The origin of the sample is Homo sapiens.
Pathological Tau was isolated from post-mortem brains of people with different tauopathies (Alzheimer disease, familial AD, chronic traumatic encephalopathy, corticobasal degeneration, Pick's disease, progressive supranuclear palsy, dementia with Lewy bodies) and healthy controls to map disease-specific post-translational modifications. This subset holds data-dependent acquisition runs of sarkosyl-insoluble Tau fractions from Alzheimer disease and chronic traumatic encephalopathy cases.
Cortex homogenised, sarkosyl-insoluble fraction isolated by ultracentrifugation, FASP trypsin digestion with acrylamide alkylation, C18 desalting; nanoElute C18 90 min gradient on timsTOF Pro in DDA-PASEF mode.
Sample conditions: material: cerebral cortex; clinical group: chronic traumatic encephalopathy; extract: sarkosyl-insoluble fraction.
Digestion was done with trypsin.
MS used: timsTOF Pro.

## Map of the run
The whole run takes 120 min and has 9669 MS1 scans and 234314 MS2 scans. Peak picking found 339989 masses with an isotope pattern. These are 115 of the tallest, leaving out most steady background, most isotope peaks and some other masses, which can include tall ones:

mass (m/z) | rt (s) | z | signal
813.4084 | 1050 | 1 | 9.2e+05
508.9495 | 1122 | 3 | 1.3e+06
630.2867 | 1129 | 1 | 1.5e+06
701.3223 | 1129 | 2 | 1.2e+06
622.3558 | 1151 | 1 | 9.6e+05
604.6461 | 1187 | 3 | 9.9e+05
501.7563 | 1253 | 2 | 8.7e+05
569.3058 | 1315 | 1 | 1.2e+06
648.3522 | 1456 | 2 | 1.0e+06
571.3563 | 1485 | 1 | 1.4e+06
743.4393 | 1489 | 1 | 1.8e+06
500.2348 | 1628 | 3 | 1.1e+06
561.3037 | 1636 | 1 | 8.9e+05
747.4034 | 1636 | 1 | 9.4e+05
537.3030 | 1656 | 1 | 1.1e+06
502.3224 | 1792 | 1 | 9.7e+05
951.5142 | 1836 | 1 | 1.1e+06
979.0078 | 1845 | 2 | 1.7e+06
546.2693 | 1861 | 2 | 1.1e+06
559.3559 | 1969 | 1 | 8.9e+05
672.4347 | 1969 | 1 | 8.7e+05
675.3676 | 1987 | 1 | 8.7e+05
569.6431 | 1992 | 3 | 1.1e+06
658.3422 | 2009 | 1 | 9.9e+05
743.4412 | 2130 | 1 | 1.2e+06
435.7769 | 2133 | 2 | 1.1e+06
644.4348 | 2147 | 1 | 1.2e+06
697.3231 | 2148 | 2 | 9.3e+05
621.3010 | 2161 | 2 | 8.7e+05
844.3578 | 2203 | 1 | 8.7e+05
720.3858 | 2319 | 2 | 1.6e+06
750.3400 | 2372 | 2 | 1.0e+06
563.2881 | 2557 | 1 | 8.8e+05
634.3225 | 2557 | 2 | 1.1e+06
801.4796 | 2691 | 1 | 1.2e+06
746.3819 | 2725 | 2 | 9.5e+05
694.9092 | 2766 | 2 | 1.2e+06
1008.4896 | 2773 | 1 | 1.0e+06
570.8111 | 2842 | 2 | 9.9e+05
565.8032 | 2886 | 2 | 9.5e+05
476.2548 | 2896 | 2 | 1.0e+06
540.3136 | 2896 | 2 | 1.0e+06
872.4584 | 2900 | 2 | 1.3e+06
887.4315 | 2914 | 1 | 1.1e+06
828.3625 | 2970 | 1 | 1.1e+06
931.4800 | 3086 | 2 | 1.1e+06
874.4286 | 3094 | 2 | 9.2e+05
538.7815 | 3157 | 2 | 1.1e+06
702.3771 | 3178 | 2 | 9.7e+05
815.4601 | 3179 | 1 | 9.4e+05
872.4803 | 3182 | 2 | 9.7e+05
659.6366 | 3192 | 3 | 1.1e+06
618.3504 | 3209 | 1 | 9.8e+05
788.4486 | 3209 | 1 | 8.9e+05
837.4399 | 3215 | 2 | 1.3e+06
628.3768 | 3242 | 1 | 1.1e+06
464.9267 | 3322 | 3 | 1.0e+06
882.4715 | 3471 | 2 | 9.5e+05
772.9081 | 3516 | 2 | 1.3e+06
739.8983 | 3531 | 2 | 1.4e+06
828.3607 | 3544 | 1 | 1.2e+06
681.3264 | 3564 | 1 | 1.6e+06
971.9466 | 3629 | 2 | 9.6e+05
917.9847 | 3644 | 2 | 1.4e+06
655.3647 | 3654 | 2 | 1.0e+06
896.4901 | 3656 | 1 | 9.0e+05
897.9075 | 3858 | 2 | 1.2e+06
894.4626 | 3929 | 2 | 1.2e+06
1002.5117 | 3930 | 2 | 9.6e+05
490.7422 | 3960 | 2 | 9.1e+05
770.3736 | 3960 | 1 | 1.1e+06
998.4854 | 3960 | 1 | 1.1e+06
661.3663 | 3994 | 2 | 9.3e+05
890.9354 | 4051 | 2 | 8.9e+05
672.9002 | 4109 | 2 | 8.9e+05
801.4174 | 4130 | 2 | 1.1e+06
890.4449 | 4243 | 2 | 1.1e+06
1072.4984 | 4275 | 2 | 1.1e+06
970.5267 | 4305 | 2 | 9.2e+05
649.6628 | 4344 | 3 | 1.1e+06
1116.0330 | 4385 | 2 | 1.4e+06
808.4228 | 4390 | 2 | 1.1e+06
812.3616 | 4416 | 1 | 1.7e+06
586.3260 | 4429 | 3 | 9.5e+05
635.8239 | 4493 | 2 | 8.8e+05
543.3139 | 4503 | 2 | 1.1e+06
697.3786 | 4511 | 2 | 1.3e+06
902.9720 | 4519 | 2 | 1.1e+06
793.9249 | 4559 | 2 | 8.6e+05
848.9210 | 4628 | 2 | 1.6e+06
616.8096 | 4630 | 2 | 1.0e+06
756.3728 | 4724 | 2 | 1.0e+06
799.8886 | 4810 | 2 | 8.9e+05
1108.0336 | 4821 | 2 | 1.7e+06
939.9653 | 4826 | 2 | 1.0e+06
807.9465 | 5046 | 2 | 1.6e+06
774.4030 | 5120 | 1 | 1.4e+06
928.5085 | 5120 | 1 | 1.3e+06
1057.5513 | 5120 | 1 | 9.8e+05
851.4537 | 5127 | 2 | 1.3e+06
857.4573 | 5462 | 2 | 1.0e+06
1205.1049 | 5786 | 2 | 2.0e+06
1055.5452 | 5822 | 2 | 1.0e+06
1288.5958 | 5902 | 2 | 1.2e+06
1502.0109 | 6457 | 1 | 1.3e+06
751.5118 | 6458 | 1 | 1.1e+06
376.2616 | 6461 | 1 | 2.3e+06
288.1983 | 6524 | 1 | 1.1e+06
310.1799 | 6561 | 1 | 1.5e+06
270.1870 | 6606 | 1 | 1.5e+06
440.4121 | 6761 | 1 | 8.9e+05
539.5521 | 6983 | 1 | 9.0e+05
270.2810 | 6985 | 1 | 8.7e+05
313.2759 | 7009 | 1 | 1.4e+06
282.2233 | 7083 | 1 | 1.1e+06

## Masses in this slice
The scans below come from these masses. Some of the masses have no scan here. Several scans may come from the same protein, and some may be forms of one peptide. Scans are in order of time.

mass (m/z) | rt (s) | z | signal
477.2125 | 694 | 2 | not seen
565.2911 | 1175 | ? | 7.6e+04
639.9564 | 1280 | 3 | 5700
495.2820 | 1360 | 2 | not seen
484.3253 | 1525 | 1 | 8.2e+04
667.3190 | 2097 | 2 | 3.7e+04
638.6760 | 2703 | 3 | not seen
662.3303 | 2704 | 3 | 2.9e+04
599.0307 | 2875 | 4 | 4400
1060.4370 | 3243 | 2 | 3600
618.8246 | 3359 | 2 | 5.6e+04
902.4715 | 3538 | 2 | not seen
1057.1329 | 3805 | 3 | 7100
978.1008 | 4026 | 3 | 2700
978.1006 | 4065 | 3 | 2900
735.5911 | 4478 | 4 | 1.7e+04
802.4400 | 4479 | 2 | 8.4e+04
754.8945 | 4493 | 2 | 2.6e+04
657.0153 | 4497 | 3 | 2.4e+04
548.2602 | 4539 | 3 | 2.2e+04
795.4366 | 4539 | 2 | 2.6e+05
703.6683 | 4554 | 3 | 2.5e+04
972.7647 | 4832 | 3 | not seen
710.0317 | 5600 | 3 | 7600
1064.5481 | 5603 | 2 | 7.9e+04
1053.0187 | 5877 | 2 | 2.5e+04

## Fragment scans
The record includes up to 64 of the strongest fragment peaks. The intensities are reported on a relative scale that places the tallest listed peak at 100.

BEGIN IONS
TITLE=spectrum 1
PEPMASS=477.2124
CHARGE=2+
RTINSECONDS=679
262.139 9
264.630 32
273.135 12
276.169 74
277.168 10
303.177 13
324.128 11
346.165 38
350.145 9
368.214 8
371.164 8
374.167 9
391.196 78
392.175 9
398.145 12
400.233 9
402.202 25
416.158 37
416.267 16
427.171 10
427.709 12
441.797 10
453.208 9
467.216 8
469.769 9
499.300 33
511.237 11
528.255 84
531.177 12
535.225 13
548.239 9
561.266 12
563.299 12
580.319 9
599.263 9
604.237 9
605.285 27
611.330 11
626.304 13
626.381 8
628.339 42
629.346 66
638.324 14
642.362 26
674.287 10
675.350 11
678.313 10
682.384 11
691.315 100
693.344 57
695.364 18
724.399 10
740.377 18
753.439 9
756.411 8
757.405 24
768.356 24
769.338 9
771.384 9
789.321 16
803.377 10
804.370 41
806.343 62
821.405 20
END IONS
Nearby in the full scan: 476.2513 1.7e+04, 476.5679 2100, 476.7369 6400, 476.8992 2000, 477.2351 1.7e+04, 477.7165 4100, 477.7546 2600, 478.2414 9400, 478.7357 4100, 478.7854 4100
Fragment annotation:
* 276.169 = y2 +TR
* 391.196 = y3 +D
* 528.255 = y4 +H
* 264.630 = y4++
* 691.315 = y5 +Y
* 346.165 = y5++
* 806.343 = y6 +D
* 374.167 = y3-NH3
* 674.287 = y5-NH3
* 789.321 = y6-NH3
* 416.158 = int DYH
Likeliest peptide: FDYHDTR
How sure: 0.99
Protein: Septin-8 (SEPTIN8, Q92599)

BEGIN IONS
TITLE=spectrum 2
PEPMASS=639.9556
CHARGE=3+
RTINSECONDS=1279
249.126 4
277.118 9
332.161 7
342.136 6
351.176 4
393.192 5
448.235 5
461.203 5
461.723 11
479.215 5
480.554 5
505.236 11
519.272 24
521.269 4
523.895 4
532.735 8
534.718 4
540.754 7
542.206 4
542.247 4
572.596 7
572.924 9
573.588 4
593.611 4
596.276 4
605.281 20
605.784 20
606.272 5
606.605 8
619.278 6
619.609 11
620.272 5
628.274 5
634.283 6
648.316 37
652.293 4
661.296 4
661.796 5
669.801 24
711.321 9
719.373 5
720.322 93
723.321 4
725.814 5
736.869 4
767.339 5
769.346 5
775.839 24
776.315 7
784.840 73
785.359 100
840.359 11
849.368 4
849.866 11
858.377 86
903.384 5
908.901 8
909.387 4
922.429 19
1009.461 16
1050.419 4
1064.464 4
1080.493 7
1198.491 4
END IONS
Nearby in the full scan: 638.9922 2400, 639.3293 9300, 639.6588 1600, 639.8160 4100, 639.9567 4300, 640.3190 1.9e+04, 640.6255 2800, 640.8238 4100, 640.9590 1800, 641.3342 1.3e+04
Fragment annotation:
* 448.235 = y3 +C[Propionamide]VR
* 519.272 = y4 +A
* 648.316 = y5 +E
* 393.192 = y6++ +H
* 922.429 = y7 +H
* 461.723 = y7++
* 1009.461 = y8 +S
* 505.236 = y8++
* 1080.493 = y9 +A
* 540.754 = y9++
* 605.281 = y10++ +E
* 669.801 = y11++ +E
* 720.322 = y12++ +T
* 784.840 = y13++ +E
* 858.377 = y14++ +F
* 908.901 = y15++ +T
* 606.272 = y15+++
* 479.215 = b4
* 909.387 = b8
* 596.276 = y10-H2O++
* 711.321 = y12-H2O++
* 775.839 = y13-H2O++
* 849.368 = y14-H2O++
* 849.866 = y14-NH3++
* 332.161 = b3-H2O
* 461.203 = b4-H2O
* 634.283 = parent-NH3+++
* 249.126 = int TF
* 277.118 = int FE
* 605.784 = y10++ 13C
* 606.605 = y15+++ 13C
Likeliest peptide: TTFETEEASHHEAC[Propionamide]VR
How sure: 0.99
Protein: Septin-8 (SEPTIN8, Q92599)

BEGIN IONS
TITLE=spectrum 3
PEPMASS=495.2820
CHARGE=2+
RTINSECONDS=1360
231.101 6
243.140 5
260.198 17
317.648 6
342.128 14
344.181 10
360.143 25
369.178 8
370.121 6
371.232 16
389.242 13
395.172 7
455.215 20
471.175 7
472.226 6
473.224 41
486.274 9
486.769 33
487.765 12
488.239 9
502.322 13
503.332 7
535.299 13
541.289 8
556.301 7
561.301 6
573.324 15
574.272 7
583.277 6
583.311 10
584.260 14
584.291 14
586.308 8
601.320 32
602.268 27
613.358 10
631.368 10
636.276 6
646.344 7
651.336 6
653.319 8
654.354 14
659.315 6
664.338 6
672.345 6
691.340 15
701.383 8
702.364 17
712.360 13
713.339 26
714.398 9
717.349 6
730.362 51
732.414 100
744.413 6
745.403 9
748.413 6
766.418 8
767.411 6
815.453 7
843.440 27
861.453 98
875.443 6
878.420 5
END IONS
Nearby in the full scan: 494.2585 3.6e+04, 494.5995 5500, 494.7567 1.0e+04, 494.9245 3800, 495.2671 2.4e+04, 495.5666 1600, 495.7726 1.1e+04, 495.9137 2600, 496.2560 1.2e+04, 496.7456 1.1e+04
Fragment annotation:
* 260.198 = y2 +LK
* 389.242 = y3 +E
* 502.322 = y4 +L
* 631.368 = y5 +E
* 732.414 = y6 +T
* 861.453 = y7 +E
* 488.239 = b4
* 601.320 = b5 +L
* 730.362 = b6 +E
* 843.440 = b7 +L
* 371.232 = y3-H2O
* 613.358 = y5-H2O
* 714.398 = y6-H2O
* 583.311 = b5-H2O
* 584.291 = b5-NH3
* 712.360 = b6-H2O
* 713.339 = b6-NH3
* 573.324 = a5
* 702.364 = a6
* 815.453 = a7
* 486.274 = parent-H2O++
* 486.769 = parent-NH3++
* 342.128 = int ETE-H2O
* 344.181 = int TEL
* 360.143 = int ETE
* 473.224 = int ETEL
Likeliest peptide: KETELELK
How sure: 0.99
Protein: Septin-8 (SEPTIN8, Q92599)

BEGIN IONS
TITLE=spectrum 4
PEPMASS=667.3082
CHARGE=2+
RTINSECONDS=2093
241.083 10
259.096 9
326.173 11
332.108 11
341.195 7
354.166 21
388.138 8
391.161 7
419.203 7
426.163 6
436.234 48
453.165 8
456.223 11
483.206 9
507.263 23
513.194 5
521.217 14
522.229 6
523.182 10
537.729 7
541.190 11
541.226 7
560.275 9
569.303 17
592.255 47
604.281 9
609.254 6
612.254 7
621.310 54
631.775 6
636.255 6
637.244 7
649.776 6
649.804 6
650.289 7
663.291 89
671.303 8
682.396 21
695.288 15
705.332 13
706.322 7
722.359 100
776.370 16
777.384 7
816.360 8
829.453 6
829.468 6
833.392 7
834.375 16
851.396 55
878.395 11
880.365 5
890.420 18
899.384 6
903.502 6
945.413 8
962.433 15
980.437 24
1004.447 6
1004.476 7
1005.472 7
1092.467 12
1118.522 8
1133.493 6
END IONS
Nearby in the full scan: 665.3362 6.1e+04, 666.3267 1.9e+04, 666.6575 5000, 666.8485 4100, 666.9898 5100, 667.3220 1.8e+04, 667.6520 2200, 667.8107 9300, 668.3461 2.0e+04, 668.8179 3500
Fragment annotation:
* 436.234 = y3 +FNR
* 507.263 = y4 +A
* 621.310 = y5 +N
* 722.359 = y6 +T
* 851.396 = y7 +E
* 980.437 = y8 +E
* 354.166 = b3 +[Glu->pyro-Glu]-ELE
* 483.206 = b4 +E
* 612.254 = b5 +E
* 419.203 = y3-NH3
* 604.281 = y5-NH3
* 705.332 = y6-NH3
* 833.392 = y7-H2O
* 834.375 = y7-NH3
* 962.433 = y8-H2O
* 1092.467 = y9-NH3
* 695.288 = b6-H2O
* 880.365 = b8-H2O
* 326.173 = a3
* 388.138 = int EEE
Likeliest peptide: [Glu->pyro-Glu]-ELEEETNAFNR
How sure: 0.75
Protein: Septin-8 (SEPTIN8, Q92599), if the peptide is right

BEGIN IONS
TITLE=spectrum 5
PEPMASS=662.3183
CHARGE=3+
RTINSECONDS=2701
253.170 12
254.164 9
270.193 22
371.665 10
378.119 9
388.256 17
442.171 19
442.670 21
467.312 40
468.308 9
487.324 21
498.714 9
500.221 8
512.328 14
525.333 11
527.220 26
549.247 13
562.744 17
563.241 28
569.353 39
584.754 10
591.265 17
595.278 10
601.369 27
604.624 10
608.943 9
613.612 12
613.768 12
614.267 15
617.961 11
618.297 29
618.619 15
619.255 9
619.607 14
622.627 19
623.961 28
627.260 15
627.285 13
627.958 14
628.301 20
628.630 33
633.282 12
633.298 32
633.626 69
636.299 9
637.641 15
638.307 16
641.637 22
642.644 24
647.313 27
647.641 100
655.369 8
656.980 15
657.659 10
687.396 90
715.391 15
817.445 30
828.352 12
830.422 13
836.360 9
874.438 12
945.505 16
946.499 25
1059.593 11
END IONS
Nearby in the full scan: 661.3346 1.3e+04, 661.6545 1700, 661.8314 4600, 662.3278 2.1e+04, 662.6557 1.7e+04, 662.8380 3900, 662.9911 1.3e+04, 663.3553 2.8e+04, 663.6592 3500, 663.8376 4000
Fragment annotation:
* 388.256 = y3 +QLK
* 487.324 = y4 +V
* 601.369 = y5 +N
* 817.445 = y7 +ES
* 945.505 = y8 +Q
* 613.768 = y10++ +D[Cation:Fe]L
* 270.193 = b2 +LR
* 584.754 = b9++
* 253.170 = b2-NH3
* 614.267 = y10++ 13C
Likeliest peptide: LRPQTYDLQESNVQLK with an iron(III) ion in place of three protons (+52.911 Da); the site is not settled
How sure: 0.40
Protein: Septin-8 (SEPTIN8, Q92599), if the peptide is right

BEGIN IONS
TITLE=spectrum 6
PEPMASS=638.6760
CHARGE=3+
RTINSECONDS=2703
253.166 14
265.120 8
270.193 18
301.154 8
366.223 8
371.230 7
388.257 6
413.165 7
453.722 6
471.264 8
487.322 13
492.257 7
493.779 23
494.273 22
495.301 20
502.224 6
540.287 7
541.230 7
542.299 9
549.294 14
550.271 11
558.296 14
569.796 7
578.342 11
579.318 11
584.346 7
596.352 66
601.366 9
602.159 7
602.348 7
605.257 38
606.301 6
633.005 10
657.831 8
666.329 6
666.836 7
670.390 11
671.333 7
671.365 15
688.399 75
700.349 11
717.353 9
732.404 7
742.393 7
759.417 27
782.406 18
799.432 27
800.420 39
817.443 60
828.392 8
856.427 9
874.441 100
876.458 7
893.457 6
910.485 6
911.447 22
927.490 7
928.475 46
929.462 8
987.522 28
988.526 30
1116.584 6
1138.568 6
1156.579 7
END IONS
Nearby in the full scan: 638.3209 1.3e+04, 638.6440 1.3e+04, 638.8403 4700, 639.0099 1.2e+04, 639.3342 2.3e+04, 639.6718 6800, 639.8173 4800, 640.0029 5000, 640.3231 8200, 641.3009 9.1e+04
Fragment annotation:
* 388.257 = y3 +QLK
* 487.322 = y4 +V
* 601.366 = y5 +N
* 688.399 = y6 +S
* 799.432 = y7 +E[Dehydrated]
* 927.490 = y8 +Q
* 270.193 = b2 +LR
* 495.301 = b4 +PQ
* 596.352 = b5 +T
* 759.417 = b6 +Y
* 874.441 = b7 +D
* 987.522 = b8 +L
* 558.296 = b9++ +Q
* 371.230 = y3-NH3
* 584.346 = y5-NH3
* 670.390 = y6-H2O
* 782.406 = y7-NH3
* 1138.568 = y10-NH3
* 569.796 = y10-NH3++
* 253.166 = b2-NH3
* 578.342 = b5-H2O
* 742.393 = b6-NH3
* 856.427 = b7-H2O
* 549.294 = b9-H2O++
* 633.005 = parent-NH3+++
* 265.120 = int TY
* 605.257 = int PQTYD
* 988.526 = b8 13C
Likeliest peptide: LRPQTYDLQE[Dehydrated]SNVQLK
How sure: 0.70
Protein: Septin-8 (SEPTIN8, Q92599), if the peptide is right

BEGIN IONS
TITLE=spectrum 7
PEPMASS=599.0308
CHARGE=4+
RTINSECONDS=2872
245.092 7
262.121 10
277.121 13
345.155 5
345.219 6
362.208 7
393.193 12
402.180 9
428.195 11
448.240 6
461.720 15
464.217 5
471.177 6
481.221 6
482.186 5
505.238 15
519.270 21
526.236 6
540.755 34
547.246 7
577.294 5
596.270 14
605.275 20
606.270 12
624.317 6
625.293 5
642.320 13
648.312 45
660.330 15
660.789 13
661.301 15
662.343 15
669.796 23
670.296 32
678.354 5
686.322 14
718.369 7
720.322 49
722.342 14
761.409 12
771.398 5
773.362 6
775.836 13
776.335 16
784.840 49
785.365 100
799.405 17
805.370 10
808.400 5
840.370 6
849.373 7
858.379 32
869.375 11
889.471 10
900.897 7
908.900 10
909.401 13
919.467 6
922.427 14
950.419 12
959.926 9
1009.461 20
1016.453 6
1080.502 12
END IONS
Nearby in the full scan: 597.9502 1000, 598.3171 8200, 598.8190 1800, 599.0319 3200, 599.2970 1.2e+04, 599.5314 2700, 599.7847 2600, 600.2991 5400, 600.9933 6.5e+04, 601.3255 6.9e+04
Against scan 2, this peptide measures about 475.25 Da heavier. Shared peaks include scan 2's y9++, y10++, y11++, y12++, y13++, y14++, y15++ and y15+++.
Fragment annotation:
* 448.240 = y3 +C[Propionamide]VR
* 519.270 = y4 +A
* 648.312 = y5 +E
* 785.365 = y6 +H
* 393.193 = y6++
* 922.427 = y7 +H
* 461.720 = y7++
* 1009.461 = y8 +S
* 505.238 = y8++
* 1080.502 = y9 +A
* 540.755 = y9++
* 605.275 = y10++ +E
* 669.796 = y11++ +E
* 720.322 = y12++ +T
* 784.840 = y13++ +E
* 858.379 = y14++ +F
* 908.900 = y15++ +T
* 606.270 = y15+++
* 1016.453 = y17++ +NT
* 362.208 = b3 +TLF
* 577.294 = b5 +NT
* 678.354 = b6 +T
* 596.270 = y10-H2O++
* 660.789 = y11-H2O++
* 775.836 = y13-H2O++
* 776.335 = y13-NH3++
* 849.373 = y14-H2O++
* 950.419 = y16-H2O++
* 660.330 = b6-H2O
* 808.400 = b7-NH3
* 262.121 = int FN
* 464.217 = int FNTT
* 670.296 = y11++ 13C
* 909.401 = y15++ 13C
Likeliest peptide: TLFNTTFETEEASHHEAC[Propionamide]VR
How sure: 0.99
Protein: Septin-8 (SEPTIN8, Q92599)

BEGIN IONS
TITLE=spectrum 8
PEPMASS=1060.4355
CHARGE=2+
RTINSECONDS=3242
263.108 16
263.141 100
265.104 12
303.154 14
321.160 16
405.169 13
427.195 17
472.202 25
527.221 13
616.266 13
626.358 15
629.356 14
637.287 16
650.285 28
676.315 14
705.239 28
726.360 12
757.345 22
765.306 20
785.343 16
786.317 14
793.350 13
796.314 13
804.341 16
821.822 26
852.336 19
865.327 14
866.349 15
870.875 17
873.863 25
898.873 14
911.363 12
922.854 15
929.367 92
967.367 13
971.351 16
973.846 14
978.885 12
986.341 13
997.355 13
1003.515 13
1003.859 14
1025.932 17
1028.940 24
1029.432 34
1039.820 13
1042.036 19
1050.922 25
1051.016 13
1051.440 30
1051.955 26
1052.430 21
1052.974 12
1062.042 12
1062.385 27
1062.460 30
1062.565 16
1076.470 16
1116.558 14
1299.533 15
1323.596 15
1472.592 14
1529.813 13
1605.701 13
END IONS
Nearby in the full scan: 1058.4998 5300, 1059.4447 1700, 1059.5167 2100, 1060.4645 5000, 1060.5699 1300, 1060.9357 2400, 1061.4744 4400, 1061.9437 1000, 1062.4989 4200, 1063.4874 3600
Fragment annotation:
* 263.141 = y2 +PF
* 650.285 = y6
* 765.306 = y7 +D
* 852.336 = y8 +S
* 967.367 = y9 +D
* 1299.533 = y12 +GFQ
* 303.154 = b2 +C[Propionamide]K
* 821.822 = b14++
* 865.327 = b15++ +S
* 929.367 = b16++ +Q
* 804.341 = b6-NH3
* 1051.440 = parent-H2O++
Likeliest peptide: C[Propionamide]KLEEM[Oxidation]GFQDSDGDSQPF
How sure: 0.99
Protein: Septin-8 (SEPTIN8, Q92599)

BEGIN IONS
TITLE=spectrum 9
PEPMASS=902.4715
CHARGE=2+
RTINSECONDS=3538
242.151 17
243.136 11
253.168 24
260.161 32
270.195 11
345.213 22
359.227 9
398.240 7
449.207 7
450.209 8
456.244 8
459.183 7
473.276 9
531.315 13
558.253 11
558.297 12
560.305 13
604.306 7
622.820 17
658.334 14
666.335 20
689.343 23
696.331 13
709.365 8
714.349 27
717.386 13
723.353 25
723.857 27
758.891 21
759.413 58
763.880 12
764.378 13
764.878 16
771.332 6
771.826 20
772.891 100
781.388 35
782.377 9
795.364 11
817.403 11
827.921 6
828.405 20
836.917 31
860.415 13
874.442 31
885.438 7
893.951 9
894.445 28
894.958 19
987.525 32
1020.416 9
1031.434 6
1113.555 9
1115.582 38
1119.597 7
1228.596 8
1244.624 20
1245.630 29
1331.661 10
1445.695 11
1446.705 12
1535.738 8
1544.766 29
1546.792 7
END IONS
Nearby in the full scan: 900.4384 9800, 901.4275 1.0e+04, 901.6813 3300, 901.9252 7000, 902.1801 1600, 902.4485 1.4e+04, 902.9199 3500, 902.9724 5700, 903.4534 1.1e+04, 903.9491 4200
Fragment annotation:
* 260.161 = y2 +QL
* 359.227 = y3 +V
* 473.276 = y4 +N
* 560.305 = y5 +S
* 689.343 = y6 +E
* 817.403 = y7 +Q
* 270.195 = b2 +LR
* 759.413 = b6
* 874.442 = b7 +D
* 987.525 = b8 +L
* 1115.582 = b9 +Q
* 558.297 = b9++
* 1244.624 = b10 +E
* 622.820 = b10++
* 1331.661 = b11 +S
* 666.335 = b11++
* 1445.695 = b12 +N
* 723.353 = b12++
* 1544.766 = b13 +V
* 772.891 = b13++
* 836.917 = b14++ +Q
* 242.151 = y2-H2O
* 243.136 = y2-NH3
* 456.244 = y4-NH3
* 253.168 = b2-NH3
* 714.349 = b12-H2O++
* 763.880 = b13-H2O++
* 764.378 = b13-NH3++
* 827.921 = b14-H2O++
* 828.405 = b14-NH3++
* 893.951 = parent-NH3++
* 459.183 = int QESN
* 723.857 = b12++ 13C
* 764.878 = b13-NH3++ 13C
* 1245.630 = b10 13C
* 1446.705 = b12 13C
Likeliest peptide: LRPQTYDLQESNVQL
How sure: 0.99
Protein: Septin-8 (SEPTIN8, Q92599)

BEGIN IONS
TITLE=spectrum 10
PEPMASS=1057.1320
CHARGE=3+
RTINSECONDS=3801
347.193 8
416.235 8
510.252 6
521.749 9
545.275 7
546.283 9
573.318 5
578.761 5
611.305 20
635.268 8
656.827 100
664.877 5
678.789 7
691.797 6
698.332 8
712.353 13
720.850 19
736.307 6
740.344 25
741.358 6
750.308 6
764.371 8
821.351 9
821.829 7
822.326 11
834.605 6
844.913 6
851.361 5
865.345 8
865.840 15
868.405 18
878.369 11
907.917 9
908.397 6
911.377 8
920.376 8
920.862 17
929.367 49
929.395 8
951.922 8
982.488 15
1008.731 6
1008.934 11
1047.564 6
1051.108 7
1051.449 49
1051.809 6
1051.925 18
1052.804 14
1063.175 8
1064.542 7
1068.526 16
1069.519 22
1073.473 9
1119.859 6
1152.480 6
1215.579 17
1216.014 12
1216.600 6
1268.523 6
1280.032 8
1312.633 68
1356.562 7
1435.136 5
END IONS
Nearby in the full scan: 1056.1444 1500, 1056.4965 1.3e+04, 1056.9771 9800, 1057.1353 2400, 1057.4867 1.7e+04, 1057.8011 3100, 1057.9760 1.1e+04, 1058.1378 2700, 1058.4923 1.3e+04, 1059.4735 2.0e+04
Relative to scan 8, the neutral mass is about 1049.52 Da heavier. Recurring here: scan 8's b14++, b15++ and b16++. Shifted by that mass: scan 8's y2 to 1312.633 (y11 here).
Fragment annotation:
* 347.193 = y3 +EAK
* 510.252 = y4 +Y
* 611.305 = y5 +T
* 740.344 = y6 +E
* 868.405 = y7 +Q
* 1068.526 = y9 +SL
* 1215.579 = y10 +F
* 1312.633 = y11 +P
* 656.827 = y11++
* 720.850 = y12++ +Q
* 764.371 = y13++ +S
* 907.917 = y16++ +DGD
* 1008.934 = y18++ +DS
* 416.235 = b3 +C[Propionamide]KL
* 545.275 = b4 +E
* 821.351 = b6 +EM[Oxidation]
* 878.369 = b7 +G
* 1268.523 = b10 +FQD
* 821.829 = b14++
* 865.345 = b15++ +S
* 929.367 = b16++ +Q
* 1280.032 = b22++
* 851.361 = y7-NH3
* 712.353 = y12-NH3++
* 920.376 = b16-H2O++
* 920.862 = b16-NH3++
* 1051.108 = parent-H2O+++
* 1051.449 = parent-NH3+++
* 822.326 = b14++ 13C
* 865.840 = b15++ 13C
Likeliest peptide: C[Propionamide]KLEEM[Oxidation]GFQDSDGDSQPFSLQETYEAK
How sure: 0.99
Protein: Septin-8 (SEPTIN8, Q92599)

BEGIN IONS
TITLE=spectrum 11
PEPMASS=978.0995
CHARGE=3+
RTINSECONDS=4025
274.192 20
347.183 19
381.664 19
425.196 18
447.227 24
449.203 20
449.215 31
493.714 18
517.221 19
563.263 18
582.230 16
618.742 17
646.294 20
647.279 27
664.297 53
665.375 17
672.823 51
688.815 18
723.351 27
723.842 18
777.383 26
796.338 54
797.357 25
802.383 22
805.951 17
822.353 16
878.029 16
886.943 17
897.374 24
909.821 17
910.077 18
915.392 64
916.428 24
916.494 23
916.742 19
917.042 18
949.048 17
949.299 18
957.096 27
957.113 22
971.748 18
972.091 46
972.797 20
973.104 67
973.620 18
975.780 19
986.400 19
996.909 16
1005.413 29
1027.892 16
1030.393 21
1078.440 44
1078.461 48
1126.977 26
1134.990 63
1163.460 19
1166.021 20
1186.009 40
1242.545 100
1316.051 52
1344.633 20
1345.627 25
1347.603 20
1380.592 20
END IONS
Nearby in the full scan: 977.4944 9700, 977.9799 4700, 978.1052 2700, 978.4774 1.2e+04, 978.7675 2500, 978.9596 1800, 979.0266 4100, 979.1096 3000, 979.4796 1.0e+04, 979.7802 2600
Fragment annotation:
* 274.192 = y2 +VR
* 381.664 = y6++
* 986.400 = y8 +SH
* 493.714 = y8++
* 897.374 = y15++
* 1078.461 = y18++ +FNT
* 1134.990 = y19++ +L
* 1242.545 = y21++ +NT
* 1316.051 = y22++ +M[Oxidation]
* 449.203 = b4
* 664.297 = b6 +NT
* 777.383 = b7 +L
* 646.294 = b6-H2O
* 647.279 = b6-NH3
* 972.091 = parent-H2O+++
Likeliest peptide: STLM[Oxidation]NTLFNTTFETEEASHHEAC[Trioxidation]VR
How sure: 0.35
Protein: Septin-8 (SEPTIN8, Q92599), if the peptide is right

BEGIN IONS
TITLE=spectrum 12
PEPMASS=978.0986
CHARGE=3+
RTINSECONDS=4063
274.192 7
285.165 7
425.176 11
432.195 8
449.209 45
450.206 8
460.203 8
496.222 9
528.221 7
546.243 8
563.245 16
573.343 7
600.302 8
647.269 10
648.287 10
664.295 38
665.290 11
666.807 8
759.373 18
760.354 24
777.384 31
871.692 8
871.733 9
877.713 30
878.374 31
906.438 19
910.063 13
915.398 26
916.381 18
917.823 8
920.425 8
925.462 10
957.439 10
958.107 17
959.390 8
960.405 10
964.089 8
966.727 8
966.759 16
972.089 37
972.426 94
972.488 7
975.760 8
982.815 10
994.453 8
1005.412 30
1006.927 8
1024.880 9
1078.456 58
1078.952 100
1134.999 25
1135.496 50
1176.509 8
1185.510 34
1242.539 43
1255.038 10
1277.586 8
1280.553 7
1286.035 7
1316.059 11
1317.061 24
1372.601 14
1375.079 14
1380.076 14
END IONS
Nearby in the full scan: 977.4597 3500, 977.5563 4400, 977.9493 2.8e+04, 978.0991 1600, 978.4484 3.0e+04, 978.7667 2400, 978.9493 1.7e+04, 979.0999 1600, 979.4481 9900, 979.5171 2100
Fragment annotation:
* 274.192 = y2 +VR
* 425.176 = y3 +C[Trioxidation]
* 496.222 = y4 +A
* 1078.456 = y18++
* 1134.999 = y19++ +L
* 1185.510 = y20++ +T
* 1242.539 = y21++ +N
* 1316.059 = y22++ +M[Oxidation]
* 877.713 = y22+++
* 1372.601 = y23++ +L
* 915.398 = y23+++
* 449.209 = b4
* 563.245 = b5 +N
* 664.295 = b6 +T
* 777.384 = b7 +L
* 1176.509 = y20-H2O++
* 600.302 = b6-CH4SO
* 647.269 = b6-NH3
* 759.373 = b7-H2O
* 760.354 = b7-NH3
* 906.438 = b8-H2O
* 972.089 = parent-H2O+++
* 972.426 = parent-NH3+++
* 1078.952 = y18++ 13C
* 1135.496 = y19++ 13C
Likeliest peptide: STLM[Oxidation]NTLFNTTFETEEASHHEAC[Trioxidation]VR
How sure: 0.35
Protein: Septin-8 (SEPTIN8, Q92599), if the peptide is right

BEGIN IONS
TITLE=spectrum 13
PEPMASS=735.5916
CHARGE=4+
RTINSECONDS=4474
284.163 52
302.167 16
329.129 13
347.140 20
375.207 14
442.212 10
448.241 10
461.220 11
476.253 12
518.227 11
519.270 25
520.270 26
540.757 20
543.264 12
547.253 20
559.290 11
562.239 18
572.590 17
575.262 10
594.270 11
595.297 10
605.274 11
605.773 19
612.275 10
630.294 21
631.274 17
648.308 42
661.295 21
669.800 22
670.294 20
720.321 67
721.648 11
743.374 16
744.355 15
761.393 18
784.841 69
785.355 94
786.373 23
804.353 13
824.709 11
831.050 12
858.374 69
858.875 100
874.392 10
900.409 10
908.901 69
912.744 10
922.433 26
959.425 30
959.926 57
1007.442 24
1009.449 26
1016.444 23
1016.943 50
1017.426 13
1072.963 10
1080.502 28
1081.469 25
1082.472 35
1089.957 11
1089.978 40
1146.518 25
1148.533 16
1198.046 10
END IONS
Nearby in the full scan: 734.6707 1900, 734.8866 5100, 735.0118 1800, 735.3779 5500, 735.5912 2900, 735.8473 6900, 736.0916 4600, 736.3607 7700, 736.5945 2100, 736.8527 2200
Relative to scan 7, this peptide measures about 546.24 Da heavier. The peaks in common include scan 7's y9++, y10++, y11++, y12++, y13++, y14++, y15++ and y17++.
Fragment annotation:
* 448.241 = y3 +C[Propionamide]VR
* 519.270 = y4 +A
* 922.433 = y7 +HHE
* 1009.449 = y8 +S
* 1080.502 = y9 +A
* 540.757 = y9++
* 605.274 = y10++ +E
* 669.800 = y11++ +E
* 720.321 = y12++ +T
* 784.841 = y13++ +E
* 858.374 = y14++ +F
* 572.590 = y14+++
* 908.901 = y15++ +T
* 959.425 = y16++ +T
* 1016.444 = y17++ +N
* 1089.978 = y18++ +F
* 302.167 = b3 +STL
* 547.253 = b5 +MN
* 648.308 = b6 +T
* 761.393 = b7 +L
* 1146.518 = b20++
* 661.295 = y11-NH3++
* 1007.442 = y17-H2O++
* 1081.469 = y18-NH3++
* 284.163 = b3-H2O
* 630.294 = b6-H2O
* 631.274 = b6-NH3
* 743.374 = b7-H2O
* 744.355 = b7-NH3
* 329.129 = int MNT-H2O
* 347.140 = int MNT
* 476.253 = int NTLF
* 858.875 = y14++ 13C
* 959.926 = y16++ 13C
* 1016.943 = y17++ 13C
Likeliest peptide: STLMNTLFNTTFETEEASHHEAC[Propionamide]VR
How sure: 0.99
Protein: Septin-8 (SEPTIN8, Q92599)

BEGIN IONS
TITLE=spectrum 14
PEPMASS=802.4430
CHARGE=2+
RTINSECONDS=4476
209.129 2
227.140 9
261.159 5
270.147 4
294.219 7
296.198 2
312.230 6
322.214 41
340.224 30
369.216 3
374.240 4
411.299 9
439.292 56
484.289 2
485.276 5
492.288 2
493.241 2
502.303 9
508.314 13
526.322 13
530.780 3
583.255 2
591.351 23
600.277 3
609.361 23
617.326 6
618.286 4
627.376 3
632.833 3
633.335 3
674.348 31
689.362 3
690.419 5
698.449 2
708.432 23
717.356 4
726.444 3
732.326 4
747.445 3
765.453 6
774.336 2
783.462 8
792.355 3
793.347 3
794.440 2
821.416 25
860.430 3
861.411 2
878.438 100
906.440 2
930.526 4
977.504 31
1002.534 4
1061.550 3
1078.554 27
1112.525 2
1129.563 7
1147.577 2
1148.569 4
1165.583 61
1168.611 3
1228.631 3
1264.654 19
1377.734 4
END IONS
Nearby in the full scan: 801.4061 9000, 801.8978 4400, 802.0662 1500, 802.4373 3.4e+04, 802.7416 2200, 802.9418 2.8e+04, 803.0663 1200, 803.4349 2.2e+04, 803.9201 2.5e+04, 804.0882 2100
Fragment annotation: nothing assigned
Likeliest peptide: unknown

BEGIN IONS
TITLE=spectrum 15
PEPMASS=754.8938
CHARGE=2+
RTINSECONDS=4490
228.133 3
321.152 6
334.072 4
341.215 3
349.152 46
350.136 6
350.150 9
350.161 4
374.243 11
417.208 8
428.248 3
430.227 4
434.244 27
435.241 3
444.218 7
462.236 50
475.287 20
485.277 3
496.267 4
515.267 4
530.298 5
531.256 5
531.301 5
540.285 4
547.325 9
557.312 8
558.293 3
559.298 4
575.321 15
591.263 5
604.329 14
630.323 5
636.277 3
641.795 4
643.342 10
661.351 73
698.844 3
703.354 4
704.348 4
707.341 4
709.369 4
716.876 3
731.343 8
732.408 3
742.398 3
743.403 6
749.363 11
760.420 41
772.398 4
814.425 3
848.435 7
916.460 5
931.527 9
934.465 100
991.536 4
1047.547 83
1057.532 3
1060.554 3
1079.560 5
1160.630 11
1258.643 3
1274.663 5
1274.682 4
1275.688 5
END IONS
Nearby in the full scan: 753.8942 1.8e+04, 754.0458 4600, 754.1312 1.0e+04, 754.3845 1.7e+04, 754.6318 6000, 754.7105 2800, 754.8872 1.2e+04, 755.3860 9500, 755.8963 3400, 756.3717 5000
Fragment annotation:
* 374.243 = y4
* 475.287 = y5 +T
* 604.329 = y6 +E
* 661.351 = y7 +G
* 760.420 = y8 +V
* 934.465 = y9 +C[Propionamide]
* 1047.547 = y10 +L
* 1160.630 = y11 +I
* 1274.682 = y12 +N
* 349.152 = b3 +SFN
* 462.236 = b4 +I
* 575.321 = b5 +L
* 749.363 = b6 +C[Propionamide]
* 848.435 = b7 +V
* 643.342 = y7-H2O
* 742.398 = y8-H2O
* 743.403 = y8-NH3
* 916.460 = y9-H2O
* 515.267 = y10-H2O++
* 444.218 = b4-H2O
* 557.312 = b5-H2O
* 558.293 = b5-NH3
* 731.343 = b6-H2O
* 321.152 = a3
* 547.325 = a5
* 228.133 = int NI
* 1275.688 = y12 13C
Likeliest peptide: SFNILC[Propionamide]VGETGIGK
How sure: 0.99
Protein: Septin-8 (SEPTIN8, Q92599)

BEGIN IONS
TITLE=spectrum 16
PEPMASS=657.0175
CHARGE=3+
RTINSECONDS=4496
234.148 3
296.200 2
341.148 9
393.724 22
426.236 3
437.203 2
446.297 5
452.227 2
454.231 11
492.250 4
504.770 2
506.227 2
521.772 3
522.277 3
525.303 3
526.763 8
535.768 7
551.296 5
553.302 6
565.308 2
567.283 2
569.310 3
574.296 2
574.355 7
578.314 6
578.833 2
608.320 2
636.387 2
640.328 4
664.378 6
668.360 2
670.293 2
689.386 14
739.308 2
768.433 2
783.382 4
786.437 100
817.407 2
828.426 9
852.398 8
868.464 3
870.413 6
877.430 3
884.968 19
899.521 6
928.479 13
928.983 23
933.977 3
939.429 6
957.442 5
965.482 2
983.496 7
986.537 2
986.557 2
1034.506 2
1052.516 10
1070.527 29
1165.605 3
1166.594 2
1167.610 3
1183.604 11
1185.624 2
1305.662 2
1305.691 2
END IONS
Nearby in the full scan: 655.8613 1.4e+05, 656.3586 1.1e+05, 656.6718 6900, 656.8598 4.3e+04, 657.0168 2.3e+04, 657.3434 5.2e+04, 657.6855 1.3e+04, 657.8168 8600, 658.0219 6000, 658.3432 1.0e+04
Fragment annotation:
* 234.148 = y2 +SK
* 446.297 = y4 +LV
* 574.355 = y5 +Q
* 689.386 = y6 +D
* 786.437 = y7 +P
* 393.724 = y7++
* 899.521 = y8 +L
* 986.557 = y9 +S
* 551.296 = y10++ +D
* 1305.662 = y12 +GF
* 828.426 = y16++
* 884.968 = y17++ +L
* 928.479 = y18++ +S
* 565.308 = b6
* 664.378 = b7 +V
* 868.464 = b9 +GF
* 983.496 = b10 +D
* 492.250 = b10++
* 1070.527 = b11 +S
* 535.768 = b11++
* 1183.604 = b12 +L
* 768.433 = y7-H2O
* 296.200 = b3-H2O
* 965.482 = b10-H2O
* 1052.516 = b11-H2O
* 526.763 = b11-H2O++
* 1165.605 = b12-H2O
* 636.387 = a7
* 341.148 = int PDQ
* 454.231 = int LPDQ
* 553.302 = int PDQLV
* 640.328 = int PDQLVS
* 928.983 = y18++ 13C
Likeliest peptide: LSLGGHVGFDSLPDQLVSK
How sure: 0.99
Protein: Septin-8 (SEPTIN8, Q92599)

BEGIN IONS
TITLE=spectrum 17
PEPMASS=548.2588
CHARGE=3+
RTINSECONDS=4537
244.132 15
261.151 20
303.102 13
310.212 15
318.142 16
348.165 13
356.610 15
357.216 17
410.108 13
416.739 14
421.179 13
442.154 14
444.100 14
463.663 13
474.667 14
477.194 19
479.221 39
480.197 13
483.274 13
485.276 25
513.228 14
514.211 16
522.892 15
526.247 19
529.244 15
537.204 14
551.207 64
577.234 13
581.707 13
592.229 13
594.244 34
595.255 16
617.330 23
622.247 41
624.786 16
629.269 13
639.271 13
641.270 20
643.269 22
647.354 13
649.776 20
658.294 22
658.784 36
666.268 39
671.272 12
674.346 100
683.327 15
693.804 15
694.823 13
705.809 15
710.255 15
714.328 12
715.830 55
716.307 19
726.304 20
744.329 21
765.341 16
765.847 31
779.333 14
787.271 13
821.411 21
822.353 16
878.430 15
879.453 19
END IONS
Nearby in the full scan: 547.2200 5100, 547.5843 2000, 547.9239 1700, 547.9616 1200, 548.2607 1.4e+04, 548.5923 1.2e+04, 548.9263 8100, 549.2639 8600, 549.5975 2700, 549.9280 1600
Fragment annotation:
* 261.151 = y2 +NK
* 617.330 = y5 +DQI
* 674.346 = y6 +G
* 821.411 = y7 +F
* 878.430 = y8 +G
* 666.268 = b6
* 765.341 = b7 +V
* 822.353 = b8 +G
* 244.132 = y2-NH3
* 357.216 = y3-NH3
* 485.276 = y4-NH3
* 649.776 = y12-NH3++
* 705.809 = y13-H2O++
* 310.212 = b3-H2O
Likeliest peptide: LTIVDAVGFGDQINK + an iron(III) ion in place of three protons (+52.911 Da) (site open)
How sure: 0.40
Protein: Septin-8 (SEPTIN8, Q92599), if the peptide is right

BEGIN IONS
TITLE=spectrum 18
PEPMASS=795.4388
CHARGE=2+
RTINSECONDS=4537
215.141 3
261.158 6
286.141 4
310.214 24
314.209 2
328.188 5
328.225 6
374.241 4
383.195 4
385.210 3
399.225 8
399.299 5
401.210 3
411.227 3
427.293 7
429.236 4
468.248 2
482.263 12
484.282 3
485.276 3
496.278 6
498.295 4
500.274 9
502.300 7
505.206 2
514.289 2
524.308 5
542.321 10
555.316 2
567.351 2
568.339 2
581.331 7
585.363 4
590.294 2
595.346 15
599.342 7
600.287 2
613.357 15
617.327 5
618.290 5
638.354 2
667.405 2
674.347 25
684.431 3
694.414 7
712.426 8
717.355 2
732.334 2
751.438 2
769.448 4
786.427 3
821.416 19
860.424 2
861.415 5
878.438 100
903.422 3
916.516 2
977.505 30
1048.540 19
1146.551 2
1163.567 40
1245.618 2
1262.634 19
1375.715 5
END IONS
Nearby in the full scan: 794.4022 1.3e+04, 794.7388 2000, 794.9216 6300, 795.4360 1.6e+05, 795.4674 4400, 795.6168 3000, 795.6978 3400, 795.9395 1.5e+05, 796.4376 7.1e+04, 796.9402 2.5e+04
Fragment annotation:
* 261.158 = y2 +NK
* 374.241 = y3 +I
* 502.300 = y4 +Q
* 617.327 = y5 +D
* 674.347 = y6 +G
* 821.416 = y7 +F
* 878.438 = y8 +G
* 977.505 = y9 +V
* 1048.540 = y10 +A
* 1163.567 = y11 +D
* 1262.634 = y12 +V
* 1375.715 = y13 +I
* 215.141 = b2 +LT
* 328.225 = b3 +I
* 427.293 = b4 +V
* 542.321 = b5 +D
* 613.357 = b6 +A
* 712.426 = b7 +V
* 769.448 = b8 +G
* 916.516 = b9 +F
* 485.276 = y4-NH3
* 860.424 = y8-H2O
* 861.415 = y8-NH3
* 1146.551 = y11-NH3
* 1245.618 = y12-NH3
* 310.214 = b3-H2O
* 524.308 = b5-H2O
* 595.346 = b6-H2O
* 694.414 = b7-H2O
* 751.438 = b8-H2O
* 399.299 = a4
* 585.363 = a6
* 684.431 = a7
* 786.427 = parent-H2O++
* 286.141 = int VDA
* 314.209 = int TIV
* 328.188 = int IVD
* 385.210 = int VDAV
* 399.225 = int IVDA
* 429.236 = int TIVD
Likeliest peptide: LTIVDAVGFGDQINK
How sure: 0.99
Protein: Septin-8 (SEPTIN8, Q92599)

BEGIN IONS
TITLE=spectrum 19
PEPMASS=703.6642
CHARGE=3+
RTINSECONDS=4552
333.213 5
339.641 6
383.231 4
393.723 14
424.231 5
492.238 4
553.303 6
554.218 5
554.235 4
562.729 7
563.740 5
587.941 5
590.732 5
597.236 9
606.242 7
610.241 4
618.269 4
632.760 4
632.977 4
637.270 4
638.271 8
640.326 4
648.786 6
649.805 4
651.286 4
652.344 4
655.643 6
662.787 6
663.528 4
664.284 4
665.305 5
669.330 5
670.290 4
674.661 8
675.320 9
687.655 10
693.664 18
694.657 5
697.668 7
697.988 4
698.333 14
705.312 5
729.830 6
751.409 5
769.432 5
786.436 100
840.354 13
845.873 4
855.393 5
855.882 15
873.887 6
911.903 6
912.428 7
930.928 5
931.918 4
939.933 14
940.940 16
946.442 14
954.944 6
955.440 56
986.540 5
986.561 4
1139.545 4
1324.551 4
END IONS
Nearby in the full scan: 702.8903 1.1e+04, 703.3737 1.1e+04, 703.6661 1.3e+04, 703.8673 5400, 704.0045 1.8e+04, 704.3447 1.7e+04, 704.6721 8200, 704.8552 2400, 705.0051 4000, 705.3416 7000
Fragment annotation:
* 333.213 = y3 +VSK
* 786.436 = y7
* 393.723 = y7++
* 986.561 = y9 +SL
* 651.286 = y11++ +FD[Cation:Fe]
* 954.944 = y18++
* 674.661 = y19+++ +L
* 652.344 = b7
* 751.409 = b8 +V
* 845.873 = y16-H2O++
* 946.442 = y18-NH3++
* 383.231 = b4-H2O
* 697.668 = parent-H2O+++
* 697.988 = parent-NH3+++
* 553.303 = int PDQLV
Likeliest peptide: SLSLGGHVGFDSLPDQLVSK, carrying an iron(III) ion in place of three protons (+52.911 Da) at an undetermined site
How sure: 0.40
Protein: Septin-8 (SEPTIN8, Q92599), if the peptide is right

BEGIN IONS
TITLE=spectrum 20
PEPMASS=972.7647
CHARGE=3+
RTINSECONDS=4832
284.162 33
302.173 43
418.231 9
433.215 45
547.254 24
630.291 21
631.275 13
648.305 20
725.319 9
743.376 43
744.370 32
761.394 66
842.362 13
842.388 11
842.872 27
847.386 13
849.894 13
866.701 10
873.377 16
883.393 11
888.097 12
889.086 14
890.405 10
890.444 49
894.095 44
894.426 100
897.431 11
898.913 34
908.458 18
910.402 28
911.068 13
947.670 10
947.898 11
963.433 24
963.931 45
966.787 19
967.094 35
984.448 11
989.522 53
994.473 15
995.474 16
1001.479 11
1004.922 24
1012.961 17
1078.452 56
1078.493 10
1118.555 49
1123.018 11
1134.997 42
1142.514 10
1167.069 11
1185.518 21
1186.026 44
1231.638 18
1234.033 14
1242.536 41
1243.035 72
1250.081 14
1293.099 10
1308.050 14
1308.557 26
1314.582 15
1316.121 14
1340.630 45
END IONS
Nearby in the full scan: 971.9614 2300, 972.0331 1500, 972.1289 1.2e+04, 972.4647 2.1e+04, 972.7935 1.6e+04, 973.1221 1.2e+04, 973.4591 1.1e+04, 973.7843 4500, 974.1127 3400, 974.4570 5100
Fragment annotation:
* 947.898 = y16++
* 1004.922 = y17++ +N
* 1078.452 = y18++ +F
* 1134.997 = y19++ +L
* 1185.518 = y20++ +T
* 1242.536 = y21++ +N
* 1308.050 = y22++ +M
* 302.173 = b3 +STL
* 433.215 = b4 +M
* 547.254 = b5 +N
* 648.305 = b6 +T
* 761.394 = b7 +L
* 908.458 = b8 +F
* 1234.033 = y21-NH3++
* 284.162 = b3-H2O
* 630.291 = b6-H2O
* 631.275 = b6-NH3
* 743.376 = b7-H2O
* 744.370 = b7-NH3
* 890.444 = b8-H2O
* 967.094 = parent-NH3+++
* 1186.026 = y20++ 13C
* 1243.035 = y21++ 13C
* 1308.557 = y22++ 13C
Likeliest peptide: STLMNTLFNTTFETEEASHHEAC[Trioxidation]VR
How sure: 0.25
Protein: Septin-8 (SEPTIN8, Q92599), if the peptide is right

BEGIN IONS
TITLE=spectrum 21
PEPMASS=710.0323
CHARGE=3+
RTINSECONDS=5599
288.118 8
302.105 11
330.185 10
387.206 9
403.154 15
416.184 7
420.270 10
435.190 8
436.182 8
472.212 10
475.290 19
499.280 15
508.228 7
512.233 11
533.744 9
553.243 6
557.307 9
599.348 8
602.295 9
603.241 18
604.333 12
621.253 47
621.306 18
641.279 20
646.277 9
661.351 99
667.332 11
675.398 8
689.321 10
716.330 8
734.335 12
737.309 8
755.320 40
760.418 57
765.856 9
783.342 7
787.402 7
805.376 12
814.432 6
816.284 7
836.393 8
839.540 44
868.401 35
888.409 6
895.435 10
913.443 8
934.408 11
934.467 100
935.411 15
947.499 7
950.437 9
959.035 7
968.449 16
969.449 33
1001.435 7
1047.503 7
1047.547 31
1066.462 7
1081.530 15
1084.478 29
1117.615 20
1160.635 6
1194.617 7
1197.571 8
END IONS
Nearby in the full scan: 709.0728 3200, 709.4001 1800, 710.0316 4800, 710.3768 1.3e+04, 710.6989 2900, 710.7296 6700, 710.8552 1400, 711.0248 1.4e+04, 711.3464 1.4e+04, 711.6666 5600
Compared with scan 15, this peptide measures about 619.30 Da heavier. Shared peaks include scan 15's y5, y6, y7, y8, y9, y10 and y11. Shifted by that mass: that scan's b3 to 968.449 (b9 here), b4 to 1081.530 (b10 here), b5 to 1194.617 (b11 here).
Fragment annotation:
* 475.290 = y5
* 604.333 = y6 +E
* 661.351 = y7 +G
* 760.418 = y8 +V
* 934.467 = y9 +C[Propionamide]
* 1047.547 = y10 +L
* 1160.635 = y11 +I
* 968.449 = b9
* 1081.530 = b10 +I
* 1194.617 = b11 +L
* 602.295 = b6-H2O
* 689.321 = b7-H2O
* 836.393 = b8-H2O
* 950.437 = b9-H2O
* 288.118 = int GET
* 387.206 = int LC[Propionamide]V
Likeliest peptide: SVTQGFSFNILC[Propionamide]VGETGIGK
How sure: 0.90
Protein: Septin-8 (SEPTIN8, Q92599)
Further peaks fit a co-eluting peptide: TAFDDAIAELDTLNEDSYK [z=3] - b4 435.190, y4 512.233, b6 621.253, y5 641.279, b7 734.335, y6 755.320, b8 805.376, y7 868.401, y8 969.449, b10 1047.503, y9 1084.478, y10 1197.571

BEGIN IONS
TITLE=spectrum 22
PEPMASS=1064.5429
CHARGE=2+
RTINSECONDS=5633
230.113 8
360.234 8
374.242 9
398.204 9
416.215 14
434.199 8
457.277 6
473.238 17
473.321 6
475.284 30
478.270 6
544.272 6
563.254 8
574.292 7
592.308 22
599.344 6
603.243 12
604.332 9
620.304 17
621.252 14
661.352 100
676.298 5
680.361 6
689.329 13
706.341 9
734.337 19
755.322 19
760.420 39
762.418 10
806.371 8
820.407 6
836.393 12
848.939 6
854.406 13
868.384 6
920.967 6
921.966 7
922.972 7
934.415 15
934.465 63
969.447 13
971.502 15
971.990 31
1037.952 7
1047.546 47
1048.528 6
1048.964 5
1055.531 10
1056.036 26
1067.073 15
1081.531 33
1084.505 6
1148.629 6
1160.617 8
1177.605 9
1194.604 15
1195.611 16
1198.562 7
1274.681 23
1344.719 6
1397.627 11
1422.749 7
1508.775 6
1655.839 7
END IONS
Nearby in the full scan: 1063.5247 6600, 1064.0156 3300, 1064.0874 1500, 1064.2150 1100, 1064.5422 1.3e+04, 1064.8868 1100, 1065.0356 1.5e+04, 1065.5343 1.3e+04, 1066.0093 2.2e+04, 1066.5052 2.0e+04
The same neutral mass as scan 21, at another charge. Recurring here: that scan's b11, y5, y6, y7, y8, y9, y10 and y11.
Fragment annotation:
* 374.242 = y4
* 475.284 = y5 +T
* 604.332 = y6 +E
* 661.352 = y7 +G
* 760.420 = y8 +V
* 934.465 = y9 +C[Propionamide]
* 1047.546 = y10 +L
* 1160.617 = y11 +I
* 1274.681 = y12 +N
* 1508.775 = y14 +SF
* 1655.839 = y15 +F
* 920.967 = y17++ +QG
* 971.502 = y18++ +T
* 416.215 = b4
* 473.238 = b5 +G
* 620.304 = b6 +F
* 854.406 = b8 +SF
* 1081.531 = b10 +NI
* 1194.604 = b11 +L
* 457.277 = y5-H2O
* 398.204 = b4-H2O
* 689.329 = b7-H2O
* 836.393 = b8-H2O
* 1177.605 = b11-NH3
* 592.308 = a6
* 1055.531 = parent-H2O++
* 1056.036 = parent-NH3++
* 230.113 = int TQ
* 1195.611 = b11 13C
Likeliest peptide: SVTQGFSFNILC[Propionamide]VGETGIGK
How sure: 0.99
Protein: Septin-8 (SEPTIN8, Q92599)

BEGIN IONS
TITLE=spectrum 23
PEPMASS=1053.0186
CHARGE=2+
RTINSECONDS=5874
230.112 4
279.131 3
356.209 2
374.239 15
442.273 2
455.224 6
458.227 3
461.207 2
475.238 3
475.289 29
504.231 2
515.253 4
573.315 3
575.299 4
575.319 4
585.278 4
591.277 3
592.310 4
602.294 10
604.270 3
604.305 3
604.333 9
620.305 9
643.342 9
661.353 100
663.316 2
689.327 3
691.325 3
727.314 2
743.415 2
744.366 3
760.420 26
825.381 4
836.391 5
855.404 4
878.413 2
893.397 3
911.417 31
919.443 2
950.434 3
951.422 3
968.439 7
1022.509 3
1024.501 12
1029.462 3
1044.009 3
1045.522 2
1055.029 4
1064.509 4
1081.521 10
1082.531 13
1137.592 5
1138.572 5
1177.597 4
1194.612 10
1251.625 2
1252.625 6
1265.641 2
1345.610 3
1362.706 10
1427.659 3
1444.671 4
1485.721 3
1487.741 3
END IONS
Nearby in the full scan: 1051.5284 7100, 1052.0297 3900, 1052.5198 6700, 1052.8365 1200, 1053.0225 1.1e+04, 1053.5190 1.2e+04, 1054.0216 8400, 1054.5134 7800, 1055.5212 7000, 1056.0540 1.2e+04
Against scan 22, this peptide measures about 23.05 Da lighter. Shared peaks include scan 22's b6, b10, b11, y4, y5, y6, y7 and y8. Shifted by that mass: scan 22's y9 to 911.417, y10 to 1024.501, y11 to 1137.592, y12 to 1251.625, y14 to 1485.721.
Fragment annotation:
* 374.239 = y4
* 475.289 = y5 +T
* 604.333 = y6 +E
* 661.353 = y7 +G
* 760.420 = y8 +V
* 911.417 = y9 +C[Trioxidation]
* 1024.501 = y10 +L
* 1137.592 = y11 +I
* 1251.625 = y12 +N
* 1485.721 = y14 +SF
* 620.305 = b6
* 968.439 = b9 +SFN
* 1081.521 = b10 +I
* 1194.612 = b11 +L
* 1345.610 = b12 +C[Trioxidation]
* 1444.671 = b13 +V
* 643.342 = y7-H2O
* 893.397 = y9-H2O
* 504.231 = y10-NH3++
* 691.325 = y13-NH3++
* 455.224 = b5-H2O
* 602.294 = b6-H2O
* 689.327 = b7-H2O
* 836.391 = b8-H2O
* 950.434 = b9-H2O
* 951.422 = b9-NH3
* 1064.509 = b10-NH3
* 1177.597 = b11-NH3
* 1427.659 = b13-NH3
* 592.310 = a6
* 1044.009 = parent-H2O++
* 230.112 = int TQ
* 1082.531 = b10 13C
Likeliest peptide: SVTQGFSFNILC[Trioxidation]VGETGIGK
How sure: 0.90
Protein: Septin-8 (SEPTIN8, Q92599)

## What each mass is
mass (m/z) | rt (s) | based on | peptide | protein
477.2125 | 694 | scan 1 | FDYHDTR | SEPTIN8
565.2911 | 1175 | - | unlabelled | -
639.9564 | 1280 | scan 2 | TTFETEEASHHEAC[Propionamide]VR | SEPTIN8
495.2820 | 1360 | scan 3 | KETELELK | SEPTIN8
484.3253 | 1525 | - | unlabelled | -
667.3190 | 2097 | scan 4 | [Glu->pyro-Glu]-ELEEETNAFNR (uncertain) | SEPTIN8, if the peptide is right
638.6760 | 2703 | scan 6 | LRPQTYDLQE[Dehydrated]SNVQLK (uncertain) | SEPTIN8, if the peptide is right
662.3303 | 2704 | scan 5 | LRPQTYDLQESNVQLK with an iron(III) ion in place of three protons (+52.911 Da); the site is not settled (only a guess) | SEPTIN8, if the peptide is right
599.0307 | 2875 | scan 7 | TLFNTTFETEEASHHEAC[Propionamide]VR | SEPTIN8
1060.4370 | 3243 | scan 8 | C[Propionamide]KLEEM[Oxidation]GFQDSDGDSQPF | SEPTIN8
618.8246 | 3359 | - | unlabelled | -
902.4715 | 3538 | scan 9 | LRPQTYDLQESNVQL | SEPTIN8
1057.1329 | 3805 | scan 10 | C[Propionamide]KLEEM[Oxidation]GFQDSDGDSQPFSLQETYEAK | SEPTIN8
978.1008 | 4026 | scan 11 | STLM[Oxidation]NTLFNTTFETEEASHHEAC[Trioxidation]VR (only a guess) | SEPTIN8, if the peptide is right
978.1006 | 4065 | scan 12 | STLM[Oxidation]NTLFNTTFETEEASHHEAC[Trioxidation]VR (only a guess) | SEPTIN8, if the peptide is right
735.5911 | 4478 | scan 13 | STLMNTLFNTTFETEEASHHEAC[Propionamide]VR | SEPTIN8
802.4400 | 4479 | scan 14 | unlabelled | -
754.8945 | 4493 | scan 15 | SFNILC[Propionamide]VGETGIGK | SEPTIN8
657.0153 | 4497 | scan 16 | LSLGGHVGFDSLPDQLVSK | SEPTIN8
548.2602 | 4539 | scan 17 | LTIVDAVGFGDQINK with an iron(III) ion in place of three protons (+52.911 Da) (unlocalised) (only a guess) | SEPTIN8, if the peptide is right
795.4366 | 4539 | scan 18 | LTIVDAVGFGDQINK | SEPTIN8
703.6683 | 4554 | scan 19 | SLSLGGHVGFDSLPDQLVSK and an iron(III) ion in place of three protons (+52.911 Da), position not fixed by the fragments (only a guess) | SEPTIN8, if the peptide is right
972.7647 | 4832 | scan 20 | STLMNTLFNTTFETEEASHHEAC[Trioxidation]VR (only a guess) | SEPTIN8, if the peptide is right
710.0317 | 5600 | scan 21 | SVTQGFSFNILC[Propionamide]VGETGIGK | SEPTIN8
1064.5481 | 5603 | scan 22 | SVTQGFSFNILC[Propionamide]VGETGIGK | SEPTIN8
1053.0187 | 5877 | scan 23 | SVTQGFSFNILC[Trioxidation]VGETGIGK | SEPTIN8

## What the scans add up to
- Scans 1, 2, 3, 7, 8, 9, 10, 13, 15, 16, 18, 21, 22 and 23: 12 peptides of Septin-8 (SEPTIN8, Q92599). These scans cover residues 19-97, 99-113, 143-149, 303-329 and 353-360 of its 483 residues. Scans 4, 5, 6, 11, 12, 17, 19 and 20 may belong here too.